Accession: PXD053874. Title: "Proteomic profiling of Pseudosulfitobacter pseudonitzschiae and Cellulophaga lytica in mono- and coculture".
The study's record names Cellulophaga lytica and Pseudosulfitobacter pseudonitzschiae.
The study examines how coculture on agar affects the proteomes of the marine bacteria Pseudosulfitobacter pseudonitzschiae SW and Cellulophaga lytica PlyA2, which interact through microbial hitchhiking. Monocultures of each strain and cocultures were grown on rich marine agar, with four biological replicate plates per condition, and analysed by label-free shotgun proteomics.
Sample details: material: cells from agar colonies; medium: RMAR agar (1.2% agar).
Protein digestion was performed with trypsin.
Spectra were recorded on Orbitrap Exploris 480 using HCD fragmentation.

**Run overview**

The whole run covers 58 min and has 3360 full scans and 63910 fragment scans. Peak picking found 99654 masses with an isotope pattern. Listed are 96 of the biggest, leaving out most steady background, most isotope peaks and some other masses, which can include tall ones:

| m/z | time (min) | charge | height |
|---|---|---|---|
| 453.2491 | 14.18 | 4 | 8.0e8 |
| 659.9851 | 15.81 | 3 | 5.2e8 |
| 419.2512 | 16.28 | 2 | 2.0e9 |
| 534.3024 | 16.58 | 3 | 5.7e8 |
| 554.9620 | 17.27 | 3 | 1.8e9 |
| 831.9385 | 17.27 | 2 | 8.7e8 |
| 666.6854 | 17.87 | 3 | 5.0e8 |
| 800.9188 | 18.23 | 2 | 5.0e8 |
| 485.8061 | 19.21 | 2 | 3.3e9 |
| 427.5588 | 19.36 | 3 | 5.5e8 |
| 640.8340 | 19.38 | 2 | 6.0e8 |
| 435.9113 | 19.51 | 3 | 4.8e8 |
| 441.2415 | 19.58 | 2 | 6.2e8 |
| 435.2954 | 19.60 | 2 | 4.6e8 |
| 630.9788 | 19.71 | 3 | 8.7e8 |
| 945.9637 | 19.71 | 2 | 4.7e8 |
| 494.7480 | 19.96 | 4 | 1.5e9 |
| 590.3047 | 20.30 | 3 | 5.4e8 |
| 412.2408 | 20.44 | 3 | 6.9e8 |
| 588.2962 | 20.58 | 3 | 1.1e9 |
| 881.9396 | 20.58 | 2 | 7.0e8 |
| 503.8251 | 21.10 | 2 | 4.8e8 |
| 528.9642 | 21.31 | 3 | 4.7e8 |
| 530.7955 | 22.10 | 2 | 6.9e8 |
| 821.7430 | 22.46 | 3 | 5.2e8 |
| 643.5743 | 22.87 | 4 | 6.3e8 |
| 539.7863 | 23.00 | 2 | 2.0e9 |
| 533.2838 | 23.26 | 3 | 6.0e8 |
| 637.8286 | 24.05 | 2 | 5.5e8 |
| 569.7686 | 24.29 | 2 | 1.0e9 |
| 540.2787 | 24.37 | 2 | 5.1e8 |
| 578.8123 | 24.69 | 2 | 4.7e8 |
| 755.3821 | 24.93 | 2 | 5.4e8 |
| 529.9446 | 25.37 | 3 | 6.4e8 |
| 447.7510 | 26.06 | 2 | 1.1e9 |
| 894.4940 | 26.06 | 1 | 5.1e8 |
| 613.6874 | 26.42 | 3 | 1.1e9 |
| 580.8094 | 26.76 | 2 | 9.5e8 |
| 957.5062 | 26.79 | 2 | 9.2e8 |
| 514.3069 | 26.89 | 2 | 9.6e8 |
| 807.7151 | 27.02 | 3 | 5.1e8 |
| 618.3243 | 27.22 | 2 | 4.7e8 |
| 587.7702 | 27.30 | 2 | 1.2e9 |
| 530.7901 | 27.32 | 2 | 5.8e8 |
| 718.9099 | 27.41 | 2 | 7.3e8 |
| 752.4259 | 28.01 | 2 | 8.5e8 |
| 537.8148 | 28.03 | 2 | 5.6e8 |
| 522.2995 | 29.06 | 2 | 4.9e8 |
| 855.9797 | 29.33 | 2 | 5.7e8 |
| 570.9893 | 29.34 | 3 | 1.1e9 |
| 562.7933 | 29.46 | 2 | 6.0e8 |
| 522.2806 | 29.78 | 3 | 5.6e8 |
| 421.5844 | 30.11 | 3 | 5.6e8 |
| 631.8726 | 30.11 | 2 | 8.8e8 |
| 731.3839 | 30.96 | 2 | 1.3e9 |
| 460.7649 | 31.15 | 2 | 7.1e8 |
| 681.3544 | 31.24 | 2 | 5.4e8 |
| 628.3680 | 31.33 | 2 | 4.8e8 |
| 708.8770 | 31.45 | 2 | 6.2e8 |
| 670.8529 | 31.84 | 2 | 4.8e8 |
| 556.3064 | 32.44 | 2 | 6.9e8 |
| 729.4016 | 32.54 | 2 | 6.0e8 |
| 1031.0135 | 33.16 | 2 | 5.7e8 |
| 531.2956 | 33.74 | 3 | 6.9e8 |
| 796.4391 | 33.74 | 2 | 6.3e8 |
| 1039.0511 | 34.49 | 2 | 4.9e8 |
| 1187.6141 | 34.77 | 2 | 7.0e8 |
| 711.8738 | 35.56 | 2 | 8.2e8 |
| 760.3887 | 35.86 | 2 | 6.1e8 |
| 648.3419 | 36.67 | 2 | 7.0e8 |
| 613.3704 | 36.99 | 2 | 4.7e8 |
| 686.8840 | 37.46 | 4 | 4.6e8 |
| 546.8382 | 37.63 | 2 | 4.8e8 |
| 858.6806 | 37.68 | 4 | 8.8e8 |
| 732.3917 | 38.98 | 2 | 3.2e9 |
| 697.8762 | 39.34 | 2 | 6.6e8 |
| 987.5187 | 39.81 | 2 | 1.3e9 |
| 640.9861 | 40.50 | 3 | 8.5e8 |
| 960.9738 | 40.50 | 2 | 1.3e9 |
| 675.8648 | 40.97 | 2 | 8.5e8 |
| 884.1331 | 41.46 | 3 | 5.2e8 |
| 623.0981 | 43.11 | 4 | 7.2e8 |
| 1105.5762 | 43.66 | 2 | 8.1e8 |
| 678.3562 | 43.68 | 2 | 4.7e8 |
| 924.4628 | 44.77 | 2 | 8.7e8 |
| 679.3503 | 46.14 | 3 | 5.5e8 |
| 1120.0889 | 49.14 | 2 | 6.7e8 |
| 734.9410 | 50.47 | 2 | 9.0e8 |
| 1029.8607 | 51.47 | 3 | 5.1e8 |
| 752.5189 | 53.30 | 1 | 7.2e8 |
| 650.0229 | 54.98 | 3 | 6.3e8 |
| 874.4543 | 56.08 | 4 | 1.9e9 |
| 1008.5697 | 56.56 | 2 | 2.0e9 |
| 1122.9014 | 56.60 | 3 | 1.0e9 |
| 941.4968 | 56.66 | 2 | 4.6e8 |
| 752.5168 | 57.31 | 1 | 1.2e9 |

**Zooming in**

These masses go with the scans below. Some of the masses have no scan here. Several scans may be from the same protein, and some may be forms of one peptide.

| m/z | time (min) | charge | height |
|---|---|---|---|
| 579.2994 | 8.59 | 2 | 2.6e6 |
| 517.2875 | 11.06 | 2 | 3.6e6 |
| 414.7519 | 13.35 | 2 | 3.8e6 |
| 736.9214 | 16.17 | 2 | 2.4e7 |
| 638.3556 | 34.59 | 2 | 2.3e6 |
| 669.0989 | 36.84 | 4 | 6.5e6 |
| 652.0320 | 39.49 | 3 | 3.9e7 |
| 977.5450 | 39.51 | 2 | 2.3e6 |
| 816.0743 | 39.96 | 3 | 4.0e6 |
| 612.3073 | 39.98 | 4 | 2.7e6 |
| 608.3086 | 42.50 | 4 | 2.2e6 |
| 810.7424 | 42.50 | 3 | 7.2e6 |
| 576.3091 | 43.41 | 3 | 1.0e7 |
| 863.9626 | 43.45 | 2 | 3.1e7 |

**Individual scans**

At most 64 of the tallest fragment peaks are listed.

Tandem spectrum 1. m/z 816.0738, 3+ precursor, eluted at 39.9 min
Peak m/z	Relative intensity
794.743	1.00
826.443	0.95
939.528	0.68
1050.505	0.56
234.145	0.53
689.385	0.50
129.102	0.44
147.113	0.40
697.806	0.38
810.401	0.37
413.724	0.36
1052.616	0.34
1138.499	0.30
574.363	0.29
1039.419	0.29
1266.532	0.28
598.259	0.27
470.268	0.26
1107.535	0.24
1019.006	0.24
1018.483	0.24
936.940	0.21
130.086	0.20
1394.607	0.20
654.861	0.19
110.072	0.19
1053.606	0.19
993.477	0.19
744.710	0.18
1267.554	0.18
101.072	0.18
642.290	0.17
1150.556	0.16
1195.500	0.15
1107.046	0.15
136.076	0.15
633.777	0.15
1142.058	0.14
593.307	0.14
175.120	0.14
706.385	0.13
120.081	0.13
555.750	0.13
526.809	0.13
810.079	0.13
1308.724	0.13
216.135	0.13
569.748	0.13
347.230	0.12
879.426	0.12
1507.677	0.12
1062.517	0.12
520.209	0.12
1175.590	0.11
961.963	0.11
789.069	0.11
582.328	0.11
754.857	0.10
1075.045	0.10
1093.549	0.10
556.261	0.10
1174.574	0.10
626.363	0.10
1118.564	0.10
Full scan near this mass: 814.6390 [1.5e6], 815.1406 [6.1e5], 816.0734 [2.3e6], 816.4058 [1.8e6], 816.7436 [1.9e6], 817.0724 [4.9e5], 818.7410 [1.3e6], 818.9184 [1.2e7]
Peptide candidates:
#1 VDM[+15.9949]DSRDFGVGAQILHDLNISK - almost certain
Source protein: 3,4-dihydroxy-2-butanone 4-phosphate synthase (ribB, F0RDB2)
Assigned peaks: 101.072 imm Q | 110.072 imm H | 120.081 imm F | 129.102 y1-H2O | 130.086 y1-NH3 | 147.113 y1 | 216.135 y2-H2O | 234.145 y2 | 347.230 y3 | 413.724 y7^2+ | 470.268 y8^2+ | 520.209 b9^2+ | 526.809 y9^2+ | 569.748 b10^2+ | 574.363 y5 | 582.328 y10-NH3^2+ | 598.259 b11^2+ | 626.363 y11^2+ | 633.777 b12^2+ | 654.861 y12^2+ | 689.385 y6 | 697.806 b13^2+ | 744.710 y20^3+ | 794.743 precursor-CH4SO^3+ | 810.079 precursor-H2O^3+ | 810.401 precursor-NH3^3+ | 826.443 y7 | 879.426 b16^2+ | 936.940 b17^2+ | 939.528 y8 | 993.477 b18^2+ | 1039.419 b9 | 1050.505 b19^2+ | 1052.616 y9 | 1107.046 b20^2+ | 1138.499 b10 | 1142.058 b21-NH3^2+ | 1150.556 b21^2+ | 1195.500 b11 | 1266.532 b12 | 1308.724 y12 | 1394.607 b13 | 1507.677 b14

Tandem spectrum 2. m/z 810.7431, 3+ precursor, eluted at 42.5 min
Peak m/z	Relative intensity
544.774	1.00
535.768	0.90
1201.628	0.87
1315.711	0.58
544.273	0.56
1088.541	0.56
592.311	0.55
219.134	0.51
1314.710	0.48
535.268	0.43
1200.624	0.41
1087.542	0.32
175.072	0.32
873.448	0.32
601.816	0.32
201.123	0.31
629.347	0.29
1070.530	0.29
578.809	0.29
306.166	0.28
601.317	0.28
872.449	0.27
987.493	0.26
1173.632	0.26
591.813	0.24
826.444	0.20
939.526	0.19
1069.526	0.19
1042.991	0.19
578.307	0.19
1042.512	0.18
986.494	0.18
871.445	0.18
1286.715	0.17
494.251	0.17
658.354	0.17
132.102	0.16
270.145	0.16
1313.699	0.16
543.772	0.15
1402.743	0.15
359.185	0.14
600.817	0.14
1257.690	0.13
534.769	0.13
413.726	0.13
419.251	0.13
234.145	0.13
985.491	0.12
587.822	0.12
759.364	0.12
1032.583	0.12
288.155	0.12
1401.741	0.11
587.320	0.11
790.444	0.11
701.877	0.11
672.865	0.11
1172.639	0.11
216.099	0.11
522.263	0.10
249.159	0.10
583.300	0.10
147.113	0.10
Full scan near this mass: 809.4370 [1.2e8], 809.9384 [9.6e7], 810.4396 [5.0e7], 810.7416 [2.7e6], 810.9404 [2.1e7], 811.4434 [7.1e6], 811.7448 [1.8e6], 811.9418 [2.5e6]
Relative to scan 1, this peptide measures about 15.99 Da lighter. The peaks in common include that scan's y1, y2, y7, y7^2+ and y8.
Peptide candidates:
#1 VDMDSRDFGVGAQILHDLNISK - highly likely
Source protein: 3,4-dihydroxy-2-butanone 4-phosphate synthase (ribB, F0RDB2)
Assigned peaks: 147.113 y1 | 234.145 y2 | 413.726 y7^2+ | 826.444 y7 | 939.526 y8
Probably co-isolated: AMRPSNTLNTIISSI (2+, m/z 809.44): 132.102 y1 | 219.134 y2 | 306.166 y3 | 359.185 b3 | 419.251 y4 | 871.445 b8 | 985.491 b9

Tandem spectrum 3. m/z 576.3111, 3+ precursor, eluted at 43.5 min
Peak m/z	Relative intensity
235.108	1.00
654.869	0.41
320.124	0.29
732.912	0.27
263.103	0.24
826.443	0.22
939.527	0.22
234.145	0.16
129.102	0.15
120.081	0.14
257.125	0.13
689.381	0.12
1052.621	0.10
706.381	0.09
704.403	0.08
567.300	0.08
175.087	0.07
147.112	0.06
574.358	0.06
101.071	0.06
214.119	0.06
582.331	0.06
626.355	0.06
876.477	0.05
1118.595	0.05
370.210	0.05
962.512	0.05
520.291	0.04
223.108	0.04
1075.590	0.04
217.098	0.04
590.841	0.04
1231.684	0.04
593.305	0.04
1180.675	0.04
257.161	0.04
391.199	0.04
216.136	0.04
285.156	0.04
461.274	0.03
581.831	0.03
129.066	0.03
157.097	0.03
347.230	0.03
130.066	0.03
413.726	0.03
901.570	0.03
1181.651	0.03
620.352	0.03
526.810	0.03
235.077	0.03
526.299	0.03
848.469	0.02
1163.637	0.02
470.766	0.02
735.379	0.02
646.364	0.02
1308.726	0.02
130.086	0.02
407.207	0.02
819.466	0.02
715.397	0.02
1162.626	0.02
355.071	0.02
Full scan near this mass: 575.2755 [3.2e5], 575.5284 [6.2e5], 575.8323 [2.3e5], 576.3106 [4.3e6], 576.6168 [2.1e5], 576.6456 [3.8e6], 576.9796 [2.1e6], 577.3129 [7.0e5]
Compared with scan 2, the neutral mass is about 703.30 Da lighter. The peaks in common include that scan's y1, y2, y7, y7^2+ and y8.
Peptide candidates:
#1 DFGVGAQILHDLNISK - almost certain
Source protein: 3,4-dihydroxy-2-butanone 4-phosphate synthase (ribB, F0RDB2)
Assigned peaks: 101.071 imm Q | 120.081 imm F | 129.066 internal-GA | 129.102 y1-H2O | 130.086 y1-NH3 | 147.112 y1 | 157.097 internal-GV | 214.119 internal-GVG | 216.136 y2-H2O | 234.145 y2 | 235.108 a2 | 257.125 internal-GAQ | 263.103 b2 | 285.156 internal-GVGA | 320.124 b3 | 347.230 y3 | 370.210 internal-GAQI | 413.726 y7^2+ | 461.274 y4 | 526.810 y9^2+ | 574.358 y5 | 581.831 y10-H2O^2+ | 582.331 y10-NH3^2+ | 590.841 y10^2+ | 626.355 y11^2+ | 646.364 y12-NH3^2+ | 654.869 y12^2+ | 689.381 y6 | 704.403 y13^2+ | 732.912 y14^2+ | 826.443 y7 | 939.527 y8 | 1052.621 y9 | 1163.637 y10-NH3 | 1180.675 y10 | 1308.726 y12

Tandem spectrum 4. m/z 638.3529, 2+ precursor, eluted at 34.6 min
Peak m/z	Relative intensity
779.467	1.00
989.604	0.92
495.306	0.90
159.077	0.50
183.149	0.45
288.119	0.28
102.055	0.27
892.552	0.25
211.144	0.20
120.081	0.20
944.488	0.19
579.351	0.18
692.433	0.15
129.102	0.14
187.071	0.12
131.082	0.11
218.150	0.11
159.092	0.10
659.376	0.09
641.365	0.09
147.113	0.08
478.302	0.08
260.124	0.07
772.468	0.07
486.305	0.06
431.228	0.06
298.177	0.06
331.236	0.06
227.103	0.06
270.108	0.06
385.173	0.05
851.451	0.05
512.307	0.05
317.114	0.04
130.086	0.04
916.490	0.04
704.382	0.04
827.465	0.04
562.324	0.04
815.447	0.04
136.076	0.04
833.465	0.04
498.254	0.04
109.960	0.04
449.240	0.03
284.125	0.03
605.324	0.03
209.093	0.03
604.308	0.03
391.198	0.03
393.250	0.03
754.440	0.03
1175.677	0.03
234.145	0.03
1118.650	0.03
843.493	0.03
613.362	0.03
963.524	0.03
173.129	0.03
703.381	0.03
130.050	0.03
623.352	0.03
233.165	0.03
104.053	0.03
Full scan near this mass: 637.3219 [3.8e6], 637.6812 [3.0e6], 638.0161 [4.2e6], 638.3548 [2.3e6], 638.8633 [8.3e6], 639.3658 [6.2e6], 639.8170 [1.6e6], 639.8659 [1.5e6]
Peptide candidates: no confident match

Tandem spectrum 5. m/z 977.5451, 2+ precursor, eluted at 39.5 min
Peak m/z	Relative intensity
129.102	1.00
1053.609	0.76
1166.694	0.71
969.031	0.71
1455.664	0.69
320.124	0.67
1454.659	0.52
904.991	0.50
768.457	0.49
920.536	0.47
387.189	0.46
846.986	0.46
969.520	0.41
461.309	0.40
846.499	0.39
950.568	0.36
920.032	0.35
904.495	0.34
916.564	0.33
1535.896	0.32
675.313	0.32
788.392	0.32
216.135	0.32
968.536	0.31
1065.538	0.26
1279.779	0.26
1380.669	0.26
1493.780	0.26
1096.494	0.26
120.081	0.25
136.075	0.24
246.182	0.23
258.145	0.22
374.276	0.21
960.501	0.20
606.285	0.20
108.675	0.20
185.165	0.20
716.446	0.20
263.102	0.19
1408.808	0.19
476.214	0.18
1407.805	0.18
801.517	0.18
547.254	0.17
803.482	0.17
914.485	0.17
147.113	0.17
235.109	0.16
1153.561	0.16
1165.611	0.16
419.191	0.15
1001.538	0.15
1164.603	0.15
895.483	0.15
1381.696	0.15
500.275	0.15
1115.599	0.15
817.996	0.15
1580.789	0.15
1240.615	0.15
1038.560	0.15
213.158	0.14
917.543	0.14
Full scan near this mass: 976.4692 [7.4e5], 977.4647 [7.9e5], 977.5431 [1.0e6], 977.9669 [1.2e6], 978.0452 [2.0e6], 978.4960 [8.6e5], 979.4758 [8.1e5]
Relative to scan 3, the neutral mass is about 227.16 Da heavier. Recurring here: scan 3's b2, b3 and y1. Shifted by that mass: that scan's y2 to 461.309 (y4 here), y5 to 801.517 (y7 here), y6 to 916.564 (y8 here), y7 to 1053.609 (y9 here), y8 to 1166.694 (y10 here).
Peptide candidates:
#1 DFGVGAQILHDLNISKVK - almost certain
Source protein: 3,4-dihydroxy-2-butanone 4-phosphate synthase (ribB, F0RDB2)
Assigned peaks: 120.081 imm F | 129.102 y1-H2O | 147.113 y1 | 216.135 internal-SK | 235.109 a2 | 246.182 y2 | 263.102 b2 | 320.124 b3 | 374.276 y3 | 419.191 b4 | 461.309 y4 | 476.214 b5 | 547.254 b6 | 675.313 b7 | 768.457 y14^2+ | 788.392 b8 | 801.517 y7 | 817.996 y15^2+ | 846.499 y16^2+ | 895.483 b17-H2O^2+ | 904.495 b17^2+ | 904.991 b17^2+ isotope | 916.564 y8 | 920.032 y17^2+ | 920.536 y17^2+ isotope | 968.536 precursor-H2O^2+ | 969.031 precursor-NH3^2+ | 1053.609 y9 | 1153.561 b11 | 1166.694 y10 | 1279.779 y11 | 1380.669 b13 | 1407.805 y12 | 1408.808 y12 isotope | 1493.780 b14 | 1535.896 y14 | 1580.789 b15

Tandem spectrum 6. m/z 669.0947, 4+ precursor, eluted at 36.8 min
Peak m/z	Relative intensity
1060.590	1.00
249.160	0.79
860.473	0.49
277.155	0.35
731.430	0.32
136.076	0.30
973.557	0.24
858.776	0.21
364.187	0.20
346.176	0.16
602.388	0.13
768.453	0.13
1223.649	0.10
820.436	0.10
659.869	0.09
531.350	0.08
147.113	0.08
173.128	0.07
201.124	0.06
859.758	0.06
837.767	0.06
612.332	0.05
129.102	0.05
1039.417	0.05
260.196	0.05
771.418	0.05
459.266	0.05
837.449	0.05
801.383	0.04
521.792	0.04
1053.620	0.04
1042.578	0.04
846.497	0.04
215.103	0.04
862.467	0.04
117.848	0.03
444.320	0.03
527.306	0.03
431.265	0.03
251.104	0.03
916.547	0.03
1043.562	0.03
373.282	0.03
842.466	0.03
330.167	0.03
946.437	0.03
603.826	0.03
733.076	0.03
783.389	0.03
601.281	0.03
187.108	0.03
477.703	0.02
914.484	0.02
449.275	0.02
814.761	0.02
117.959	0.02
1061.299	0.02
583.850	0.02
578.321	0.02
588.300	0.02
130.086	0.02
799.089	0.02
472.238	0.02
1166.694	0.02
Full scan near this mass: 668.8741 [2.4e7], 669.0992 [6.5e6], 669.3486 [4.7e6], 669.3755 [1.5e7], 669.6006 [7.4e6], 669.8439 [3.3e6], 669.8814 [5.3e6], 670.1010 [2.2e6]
Against scan 1, this peptide measures about 227.15 Da heavier. Recurring here: scan 1's b9 and y1. Shifted by that mass, divided by the ion's charge: that scan's y6 to 916.547 (y8 here), y7^2+ to 527.306 (y9^2+ here), y8 to 1166.694 (y10 here), y8^2+ to 583.850 (y10^2+ here), y12^2+ to 768.453 (y14^2+ here).
Peptide candidates:
#1 VDM[+15.9949]DSRDFGVGAQILHDLNISKVK - highly likely
Source protein: 3,4-dihydroxy-2-butanone 4-phosphate synthase (ribB, F0RDB2)
Assigned peaks: 129.102 y1-H2O | 130.086 y1-NH3 | 147.113 y1 | 187.108 a2 | 215.103 b2 | 527.306 y9^2+ | 583.850 y10^2+ | 731.430 y13-NH3^2+ | 733.076 y20^3+ | 768.453 y14^2+ | 771.418 y21^3+ | 820.436 y22^3+ | 846.497 y16^2+ | 858.776 y23^3+ | 916.547 y8 | 1039.417 b9 | 1166.694 y10
Probably co-isolated: LYSLEEASALIK (2+, m/z 668.87): 260.196 y2 | 277.155 b2 | 364.187 b3 | 373.282 y3 | 444.320 y4 | 531.350 y5 | 602.388 y6 | 860.473 y8 | 973.557 y9 | 1060.590 y10 | 1223.649 y11

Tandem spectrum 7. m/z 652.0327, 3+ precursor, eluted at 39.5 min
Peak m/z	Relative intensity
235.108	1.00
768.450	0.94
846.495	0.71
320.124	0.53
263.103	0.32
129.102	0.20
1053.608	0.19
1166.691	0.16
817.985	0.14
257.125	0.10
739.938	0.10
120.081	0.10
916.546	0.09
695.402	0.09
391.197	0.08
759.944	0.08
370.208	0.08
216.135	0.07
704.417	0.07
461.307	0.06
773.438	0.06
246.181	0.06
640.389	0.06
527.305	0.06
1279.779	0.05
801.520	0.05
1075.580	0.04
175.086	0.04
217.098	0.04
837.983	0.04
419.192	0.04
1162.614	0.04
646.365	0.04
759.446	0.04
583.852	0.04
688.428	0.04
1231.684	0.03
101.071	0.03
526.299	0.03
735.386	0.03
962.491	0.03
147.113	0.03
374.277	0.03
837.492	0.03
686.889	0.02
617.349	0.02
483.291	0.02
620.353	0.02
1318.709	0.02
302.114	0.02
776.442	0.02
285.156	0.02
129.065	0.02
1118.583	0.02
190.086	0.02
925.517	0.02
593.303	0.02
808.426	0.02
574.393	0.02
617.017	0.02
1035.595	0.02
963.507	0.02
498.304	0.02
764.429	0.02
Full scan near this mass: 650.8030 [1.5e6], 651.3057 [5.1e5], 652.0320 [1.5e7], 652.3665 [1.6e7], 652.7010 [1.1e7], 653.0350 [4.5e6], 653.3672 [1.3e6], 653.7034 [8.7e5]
Same neutral mass as scan 5, in a different charge state and at about the same time. The peaks in common include that scan's y7, y8, y9, y10, y11, y14^2+, y15^2+ and y16^2+.
Peptide candidates:
#1 DFGVGAQILHDLNISKVK - almost certain
Source protein: 3,4-dihydroxy-2-butanone 4-phosphate synthase (ribB, F0RDB2)
Assigned peaks: 101.071 imm Q | 120.081 imm F | 129.065 internal-GA | 129.102 y1-H2O | 147.113 y1 | 216.135 internal-SK | 235.108 a2 | 246.181 y2 | 257.125 internal-GAQ | 263.103 b2 | 285.156 internal-GVGA | 302.114 b3-H2O | 320.124 b3 | 370.208 internal-GAQI | 374.277 y3 | 391.197 a4 | 419.192 b4 | 461.307 y4 | 527.305 y9^2+ | 574.393 y5 | 583.852 y10^2+ | 640.389 y11^2+ | 704.417 y12^2+ | 739.938 y13^2+ | 759.446 y14-H2O^2+ | 759.944 y14-NH3^2+ | 768.450 y14^2+ | 801.520 y7 | 817.985 y15^2+ | 837.492 y16-H2O^2+ | 837.983 y16-NH3^2+ | 846.495 y16^2+ | 916.546 y8 | 1035.595 y9-H2O | 1053.608 y9 | 1166.691 y10 | 1279.779 y11

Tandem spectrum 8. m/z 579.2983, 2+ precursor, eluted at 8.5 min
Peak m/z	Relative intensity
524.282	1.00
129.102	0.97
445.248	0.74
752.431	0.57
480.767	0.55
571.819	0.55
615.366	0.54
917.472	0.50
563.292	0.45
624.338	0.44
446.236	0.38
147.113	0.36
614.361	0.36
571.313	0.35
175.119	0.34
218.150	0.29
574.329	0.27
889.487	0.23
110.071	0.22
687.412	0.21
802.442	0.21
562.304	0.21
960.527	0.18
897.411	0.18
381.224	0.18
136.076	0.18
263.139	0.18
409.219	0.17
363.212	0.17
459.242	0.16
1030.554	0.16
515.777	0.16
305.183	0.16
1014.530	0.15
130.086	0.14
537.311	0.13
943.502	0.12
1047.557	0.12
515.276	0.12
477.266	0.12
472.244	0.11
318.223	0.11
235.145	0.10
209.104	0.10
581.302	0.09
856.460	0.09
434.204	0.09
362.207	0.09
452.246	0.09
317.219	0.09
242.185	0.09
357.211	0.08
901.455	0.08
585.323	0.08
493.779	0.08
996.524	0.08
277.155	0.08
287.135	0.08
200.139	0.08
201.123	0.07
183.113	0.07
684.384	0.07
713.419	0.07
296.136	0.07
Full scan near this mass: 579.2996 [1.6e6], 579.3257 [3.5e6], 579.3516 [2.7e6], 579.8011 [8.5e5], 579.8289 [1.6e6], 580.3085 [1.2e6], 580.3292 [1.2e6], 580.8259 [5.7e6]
Peptide candidates: no reliable match

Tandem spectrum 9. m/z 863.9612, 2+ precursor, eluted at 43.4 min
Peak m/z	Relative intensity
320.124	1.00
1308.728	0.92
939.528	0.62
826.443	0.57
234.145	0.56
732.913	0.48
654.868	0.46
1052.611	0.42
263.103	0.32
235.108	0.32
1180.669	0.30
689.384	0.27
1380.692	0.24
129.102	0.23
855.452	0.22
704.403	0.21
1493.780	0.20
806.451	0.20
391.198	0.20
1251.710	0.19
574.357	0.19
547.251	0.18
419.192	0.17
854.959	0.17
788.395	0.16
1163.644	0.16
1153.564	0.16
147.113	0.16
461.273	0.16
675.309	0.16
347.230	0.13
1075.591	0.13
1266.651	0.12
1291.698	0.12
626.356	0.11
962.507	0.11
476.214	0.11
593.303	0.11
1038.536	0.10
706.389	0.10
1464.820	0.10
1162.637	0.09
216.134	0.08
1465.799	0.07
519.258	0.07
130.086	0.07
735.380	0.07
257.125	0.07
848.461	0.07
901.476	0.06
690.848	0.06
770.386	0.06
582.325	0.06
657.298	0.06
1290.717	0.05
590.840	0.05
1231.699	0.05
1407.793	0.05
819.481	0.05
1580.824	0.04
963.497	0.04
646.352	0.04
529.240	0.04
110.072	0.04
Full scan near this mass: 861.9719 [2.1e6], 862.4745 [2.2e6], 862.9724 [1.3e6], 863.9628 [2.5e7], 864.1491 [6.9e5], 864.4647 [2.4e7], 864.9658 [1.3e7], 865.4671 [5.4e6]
Same neutral mass as scan 3, in a different charge state and at about the same time. Recurring here: that scan's y9, y10, y10^2+, y11^2+, y12, y12^2+, y13^2+ and y14^2+.
Peptide candidates:
#1 DFGVGAQILHDLNISK - almost certain
Source protein: 3,4-dihydroxy-2-butanone 4-phosphate synthase (ribB, F0RDB2)
Assigned peaks: 110.072 imm H | 129.102 y1-H2O | 130.086 y1-NH3 | 147.113 y1 | 216.134 y2-H2O | 234.145 y2 | 235.108 a2 | 257.125 internal-GAQ | 263.103 b2 | 320.124 b3 | 347.230 y3 | 391.198 a4 | 419.192 b4 | 461.273 y4 | 476.214 b5 | 519.258 a6 | 529.240 b6-H2O | 547.251 b6 | 574.357 y5 | 582.325 y10-NH3^2+ | 590.840 y10^2+ | 626.356 y11^2+ | 646.352 y12-NH3^2+ | 654.868 y12^2+ | 657.298 b7-H2O | 675.309 b7 | 689.384 y6 | 690.848 b13^2+ | 704.403 y13^2+ | 732.913 y14^2+ | 770.386 b8-H2O | 788.395 b8 | 806.451 y15^2+ | 826.443 y7 | 854.959 precursor-H2O^2+ | 855.452 precursor-NH3^2+ | 901.476 b9 | 939.528 y8 | 1038.536 b10 | 1052.611 y9 | 1153.564 b11 | 1163.644 y10-NH3 | 1180.669 y10 | 1251.710 y11 | 1266.651 b12 | 1290.717 y12-H2O | 1291.698 y12-NH3 | 1308.728 y12 | 1380.692 b13 | 1407.793 y13 | 1464.820 y14 | 1493.780 b14

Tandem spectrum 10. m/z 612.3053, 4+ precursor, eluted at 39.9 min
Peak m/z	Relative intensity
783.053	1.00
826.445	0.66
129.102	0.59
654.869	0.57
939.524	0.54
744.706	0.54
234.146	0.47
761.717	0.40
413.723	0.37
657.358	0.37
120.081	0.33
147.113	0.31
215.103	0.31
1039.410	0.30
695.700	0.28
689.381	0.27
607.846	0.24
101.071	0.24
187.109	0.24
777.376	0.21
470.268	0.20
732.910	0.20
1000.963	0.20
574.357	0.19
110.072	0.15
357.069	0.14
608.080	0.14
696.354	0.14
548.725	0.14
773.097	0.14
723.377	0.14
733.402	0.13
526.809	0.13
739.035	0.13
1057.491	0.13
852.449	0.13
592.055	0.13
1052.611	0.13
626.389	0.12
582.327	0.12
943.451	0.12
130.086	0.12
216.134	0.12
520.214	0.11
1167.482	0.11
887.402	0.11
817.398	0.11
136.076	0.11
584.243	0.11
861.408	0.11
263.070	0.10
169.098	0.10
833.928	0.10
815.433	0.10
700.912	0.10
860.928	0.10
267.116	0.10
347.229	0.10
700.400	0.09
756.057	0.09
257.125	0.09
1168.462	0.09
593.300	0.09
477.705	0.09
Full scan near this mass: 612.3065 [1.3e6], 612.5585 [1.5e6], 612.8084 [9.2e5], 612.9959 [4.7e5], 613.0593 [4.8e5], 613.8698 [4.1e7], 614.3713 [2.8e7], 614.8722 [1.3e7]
The same neutral mass as scan 1, in a different charge state and at about the same time. Shared peaks include scan 1's y7, y7^2+, y8, y8^2+, y9, y9^2+, y12^2+ and y20^3+.
Peptide candidates:
#1 VDM[+15.9949]DSRDFGVGAQILHDLNISK - almost certain
Source protein: 3,4-dihydroxy-2-butanone 4-phosphate synthase (ribB, F0RDB2)
Assigned peaks: 101.071 imm Q | 110.072 imm H | 120.081 imm F | 129.102 y1-H2O | 130.086 y1-NH3 | 147.113 y1 | 187.109 a2 | 215.103 b2 | 216.134 y2-H2O | 234.146 y2 | 257.125 internal-GAQ | 263.070 internal-DM[+15.9949] | 347.229 y3 | 413.723 y7^2+ | 470.268 y8^2+ | 520.214 b9^2+ | 526.809 y9^2+ | 574.357 y5 | 582.327 y10-NH3^2+ | 654.869 y12^2+ | 657.358 y18^3+ | 689.381 y6 | 695.700 y19^3+ | 732.910 y14^2+ | 744.706 y20^3+ | 783.053 y21^3+ | 826.445 y7 | 939.524 y8 | 1039.410 b9 | 1052.611 y9

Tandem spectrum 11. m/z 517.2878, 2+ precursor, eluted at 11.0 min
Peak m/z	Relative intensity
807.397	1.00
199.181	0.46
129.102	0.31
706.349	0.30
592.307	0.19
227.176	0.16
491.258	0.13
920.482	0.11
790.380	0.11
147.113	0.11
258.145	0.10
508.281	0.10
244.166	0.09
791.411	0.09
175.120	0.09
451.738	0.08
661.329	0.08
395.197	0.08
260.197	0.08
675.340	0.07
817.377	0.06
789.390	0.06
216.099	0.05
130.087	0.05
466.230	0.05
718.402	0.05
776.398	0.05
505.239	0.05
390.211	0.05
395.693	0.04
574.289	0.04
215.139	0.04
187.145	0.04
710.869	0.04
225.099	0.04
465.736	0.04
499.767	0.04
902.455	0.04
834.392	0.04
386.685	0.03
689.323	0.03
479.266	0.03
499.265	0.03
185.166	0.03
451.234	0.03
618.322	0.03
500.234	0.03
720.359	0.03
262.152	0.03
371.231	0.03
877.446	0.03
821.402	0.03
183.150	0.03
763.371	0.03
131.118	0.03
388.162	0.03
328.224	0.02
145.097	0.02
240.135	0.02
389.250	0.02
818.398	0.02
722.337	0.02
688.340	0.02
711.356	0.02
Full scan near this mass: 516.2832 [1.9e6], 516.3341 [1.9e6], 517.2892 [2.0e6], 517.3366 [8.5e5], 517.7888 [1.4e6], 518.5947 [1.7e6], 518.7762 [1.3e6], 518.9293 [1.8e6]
Peptide candidates:
#1 LLTNTTQSR - almost certain
Source protein: 3,4-dihydroxy-2-butanone 4-phosphate synthase (ribB, F0RDB2)
Assigned peaks: 175.120 y1 | 187.145 internal-LT-CO | 199.181 a2 | 215.139 internal-LT | 216.099 internal-TN | 227.176 b2 | 262.152 y2 | 328.224 b3 | 390.211 y3 | 395.197 y7-H2O^2+ | 395.693 y7-NH3^2+ | 451.738 y8-H2O^2+ | 491.258 y4 | 508.281 precursor-H2O^2+ | 592.307 y5 | 688.340 y6-H2O | 689.323 y6-NH3 | 706.349 y6 | 789.390 y7-H2O | 807.397 y7 | 920.482 y8

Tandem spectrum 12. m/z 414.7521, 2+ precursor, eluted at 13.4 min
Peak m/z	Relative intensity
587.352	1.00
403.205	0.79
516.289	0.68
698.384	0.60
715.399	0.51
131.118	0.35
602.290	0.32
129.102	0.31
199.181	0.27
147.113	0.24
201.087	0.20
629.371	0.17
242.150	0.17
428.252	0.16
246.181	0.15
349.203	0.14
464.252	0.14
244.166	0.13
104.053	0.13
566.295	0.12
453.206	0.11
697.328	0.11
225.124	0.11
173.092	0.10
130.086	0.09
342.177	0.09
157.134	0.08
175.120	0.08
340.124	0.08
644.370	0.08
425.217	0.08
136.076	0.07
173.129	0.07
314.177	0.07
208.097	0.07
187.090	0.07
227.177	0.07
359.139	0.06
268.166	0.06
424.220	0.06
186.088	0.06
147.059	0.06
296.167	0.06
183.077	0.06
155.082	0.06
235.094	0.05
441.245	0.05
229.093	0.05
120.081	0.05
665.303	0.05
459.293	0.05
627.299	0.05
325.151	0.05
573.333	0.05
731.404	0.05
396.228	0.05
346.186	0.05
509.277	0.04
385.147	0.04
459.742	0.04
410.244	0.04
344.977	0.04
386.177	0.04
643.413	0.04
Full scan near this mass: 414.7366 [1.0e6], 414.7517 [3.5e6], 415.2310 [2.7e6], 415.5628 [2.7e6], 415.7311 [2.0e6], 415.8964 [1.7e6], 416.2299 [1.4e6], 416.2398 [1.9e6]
Peptide candidates:
#1 LQGNGLVK - more likely than not
Source protein: 3,4-dihydroxy-2-butanone 4-phosphate synthase (ribB, F0RDB2), if the peptide is right
Assigned peaks: 129.102 y1-H2O | 130.086 y1-NH3 | 147.113 y1 | 225.124 b2-NH3 | 229.093 internal-GNG | 242.150 b2 | 246.181 y2 | 342.177 internal-GNGL | 453.206 b5-NH3 | 566.295 b6-NH3 | 587.352 y6 | 698.384 y7-NH3

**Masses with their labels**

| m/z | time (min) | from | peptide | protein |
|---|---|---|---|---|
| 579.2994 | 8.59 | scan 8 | no label | - |
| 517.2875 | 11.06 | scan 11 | LLTNTTQSR | ribB |
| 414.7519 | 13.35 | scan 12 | LQGNGLVK (uncertain) | ribB, if the peptide is right |
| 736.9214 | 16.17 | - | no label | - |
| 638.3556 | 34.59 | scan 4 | no label | - |
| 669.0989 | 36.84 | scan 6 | VDM[+15.9949]DSRDFGVGAQILHDLNISKVK | ribB |
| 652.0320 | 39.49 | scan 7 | DFGVGAQILHDLNISKVK | ribB |
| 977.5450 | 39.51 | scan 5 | DFGVGAQILHDLNISKVK | ribB |
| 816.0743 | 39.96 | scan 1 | VDM[+15.9949]DSRDFGVGAQILHDLNISK | ribB |
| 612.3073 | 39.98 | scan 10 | VDM[+15.9949]DSRDFGVGAQILHDLNISK | ribB |
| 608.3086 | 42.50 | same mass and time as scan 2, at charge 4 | VDMDSRDFGVGAQILHDLNISK | ribB |
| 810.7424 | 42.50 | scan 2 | VDMDSRDFGVGAQILHDLNISK | ribB |
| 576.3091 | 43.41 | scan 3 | DFGVGAQILHDLNISK | ribB |
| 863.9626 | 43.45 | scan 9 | DFGVGAQILHDLNISK | ribB |

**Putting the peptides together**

- Scans 1, 2, 3, 5, 6, 7, 9, 10 and 11: 5 peptides of 3,4-dihydroxy-2-butanone 4-phosphate synthase (ribB, F0RDB2). These scans cover residues 327-359 of its 376 residues. Scan 12 may belong here too.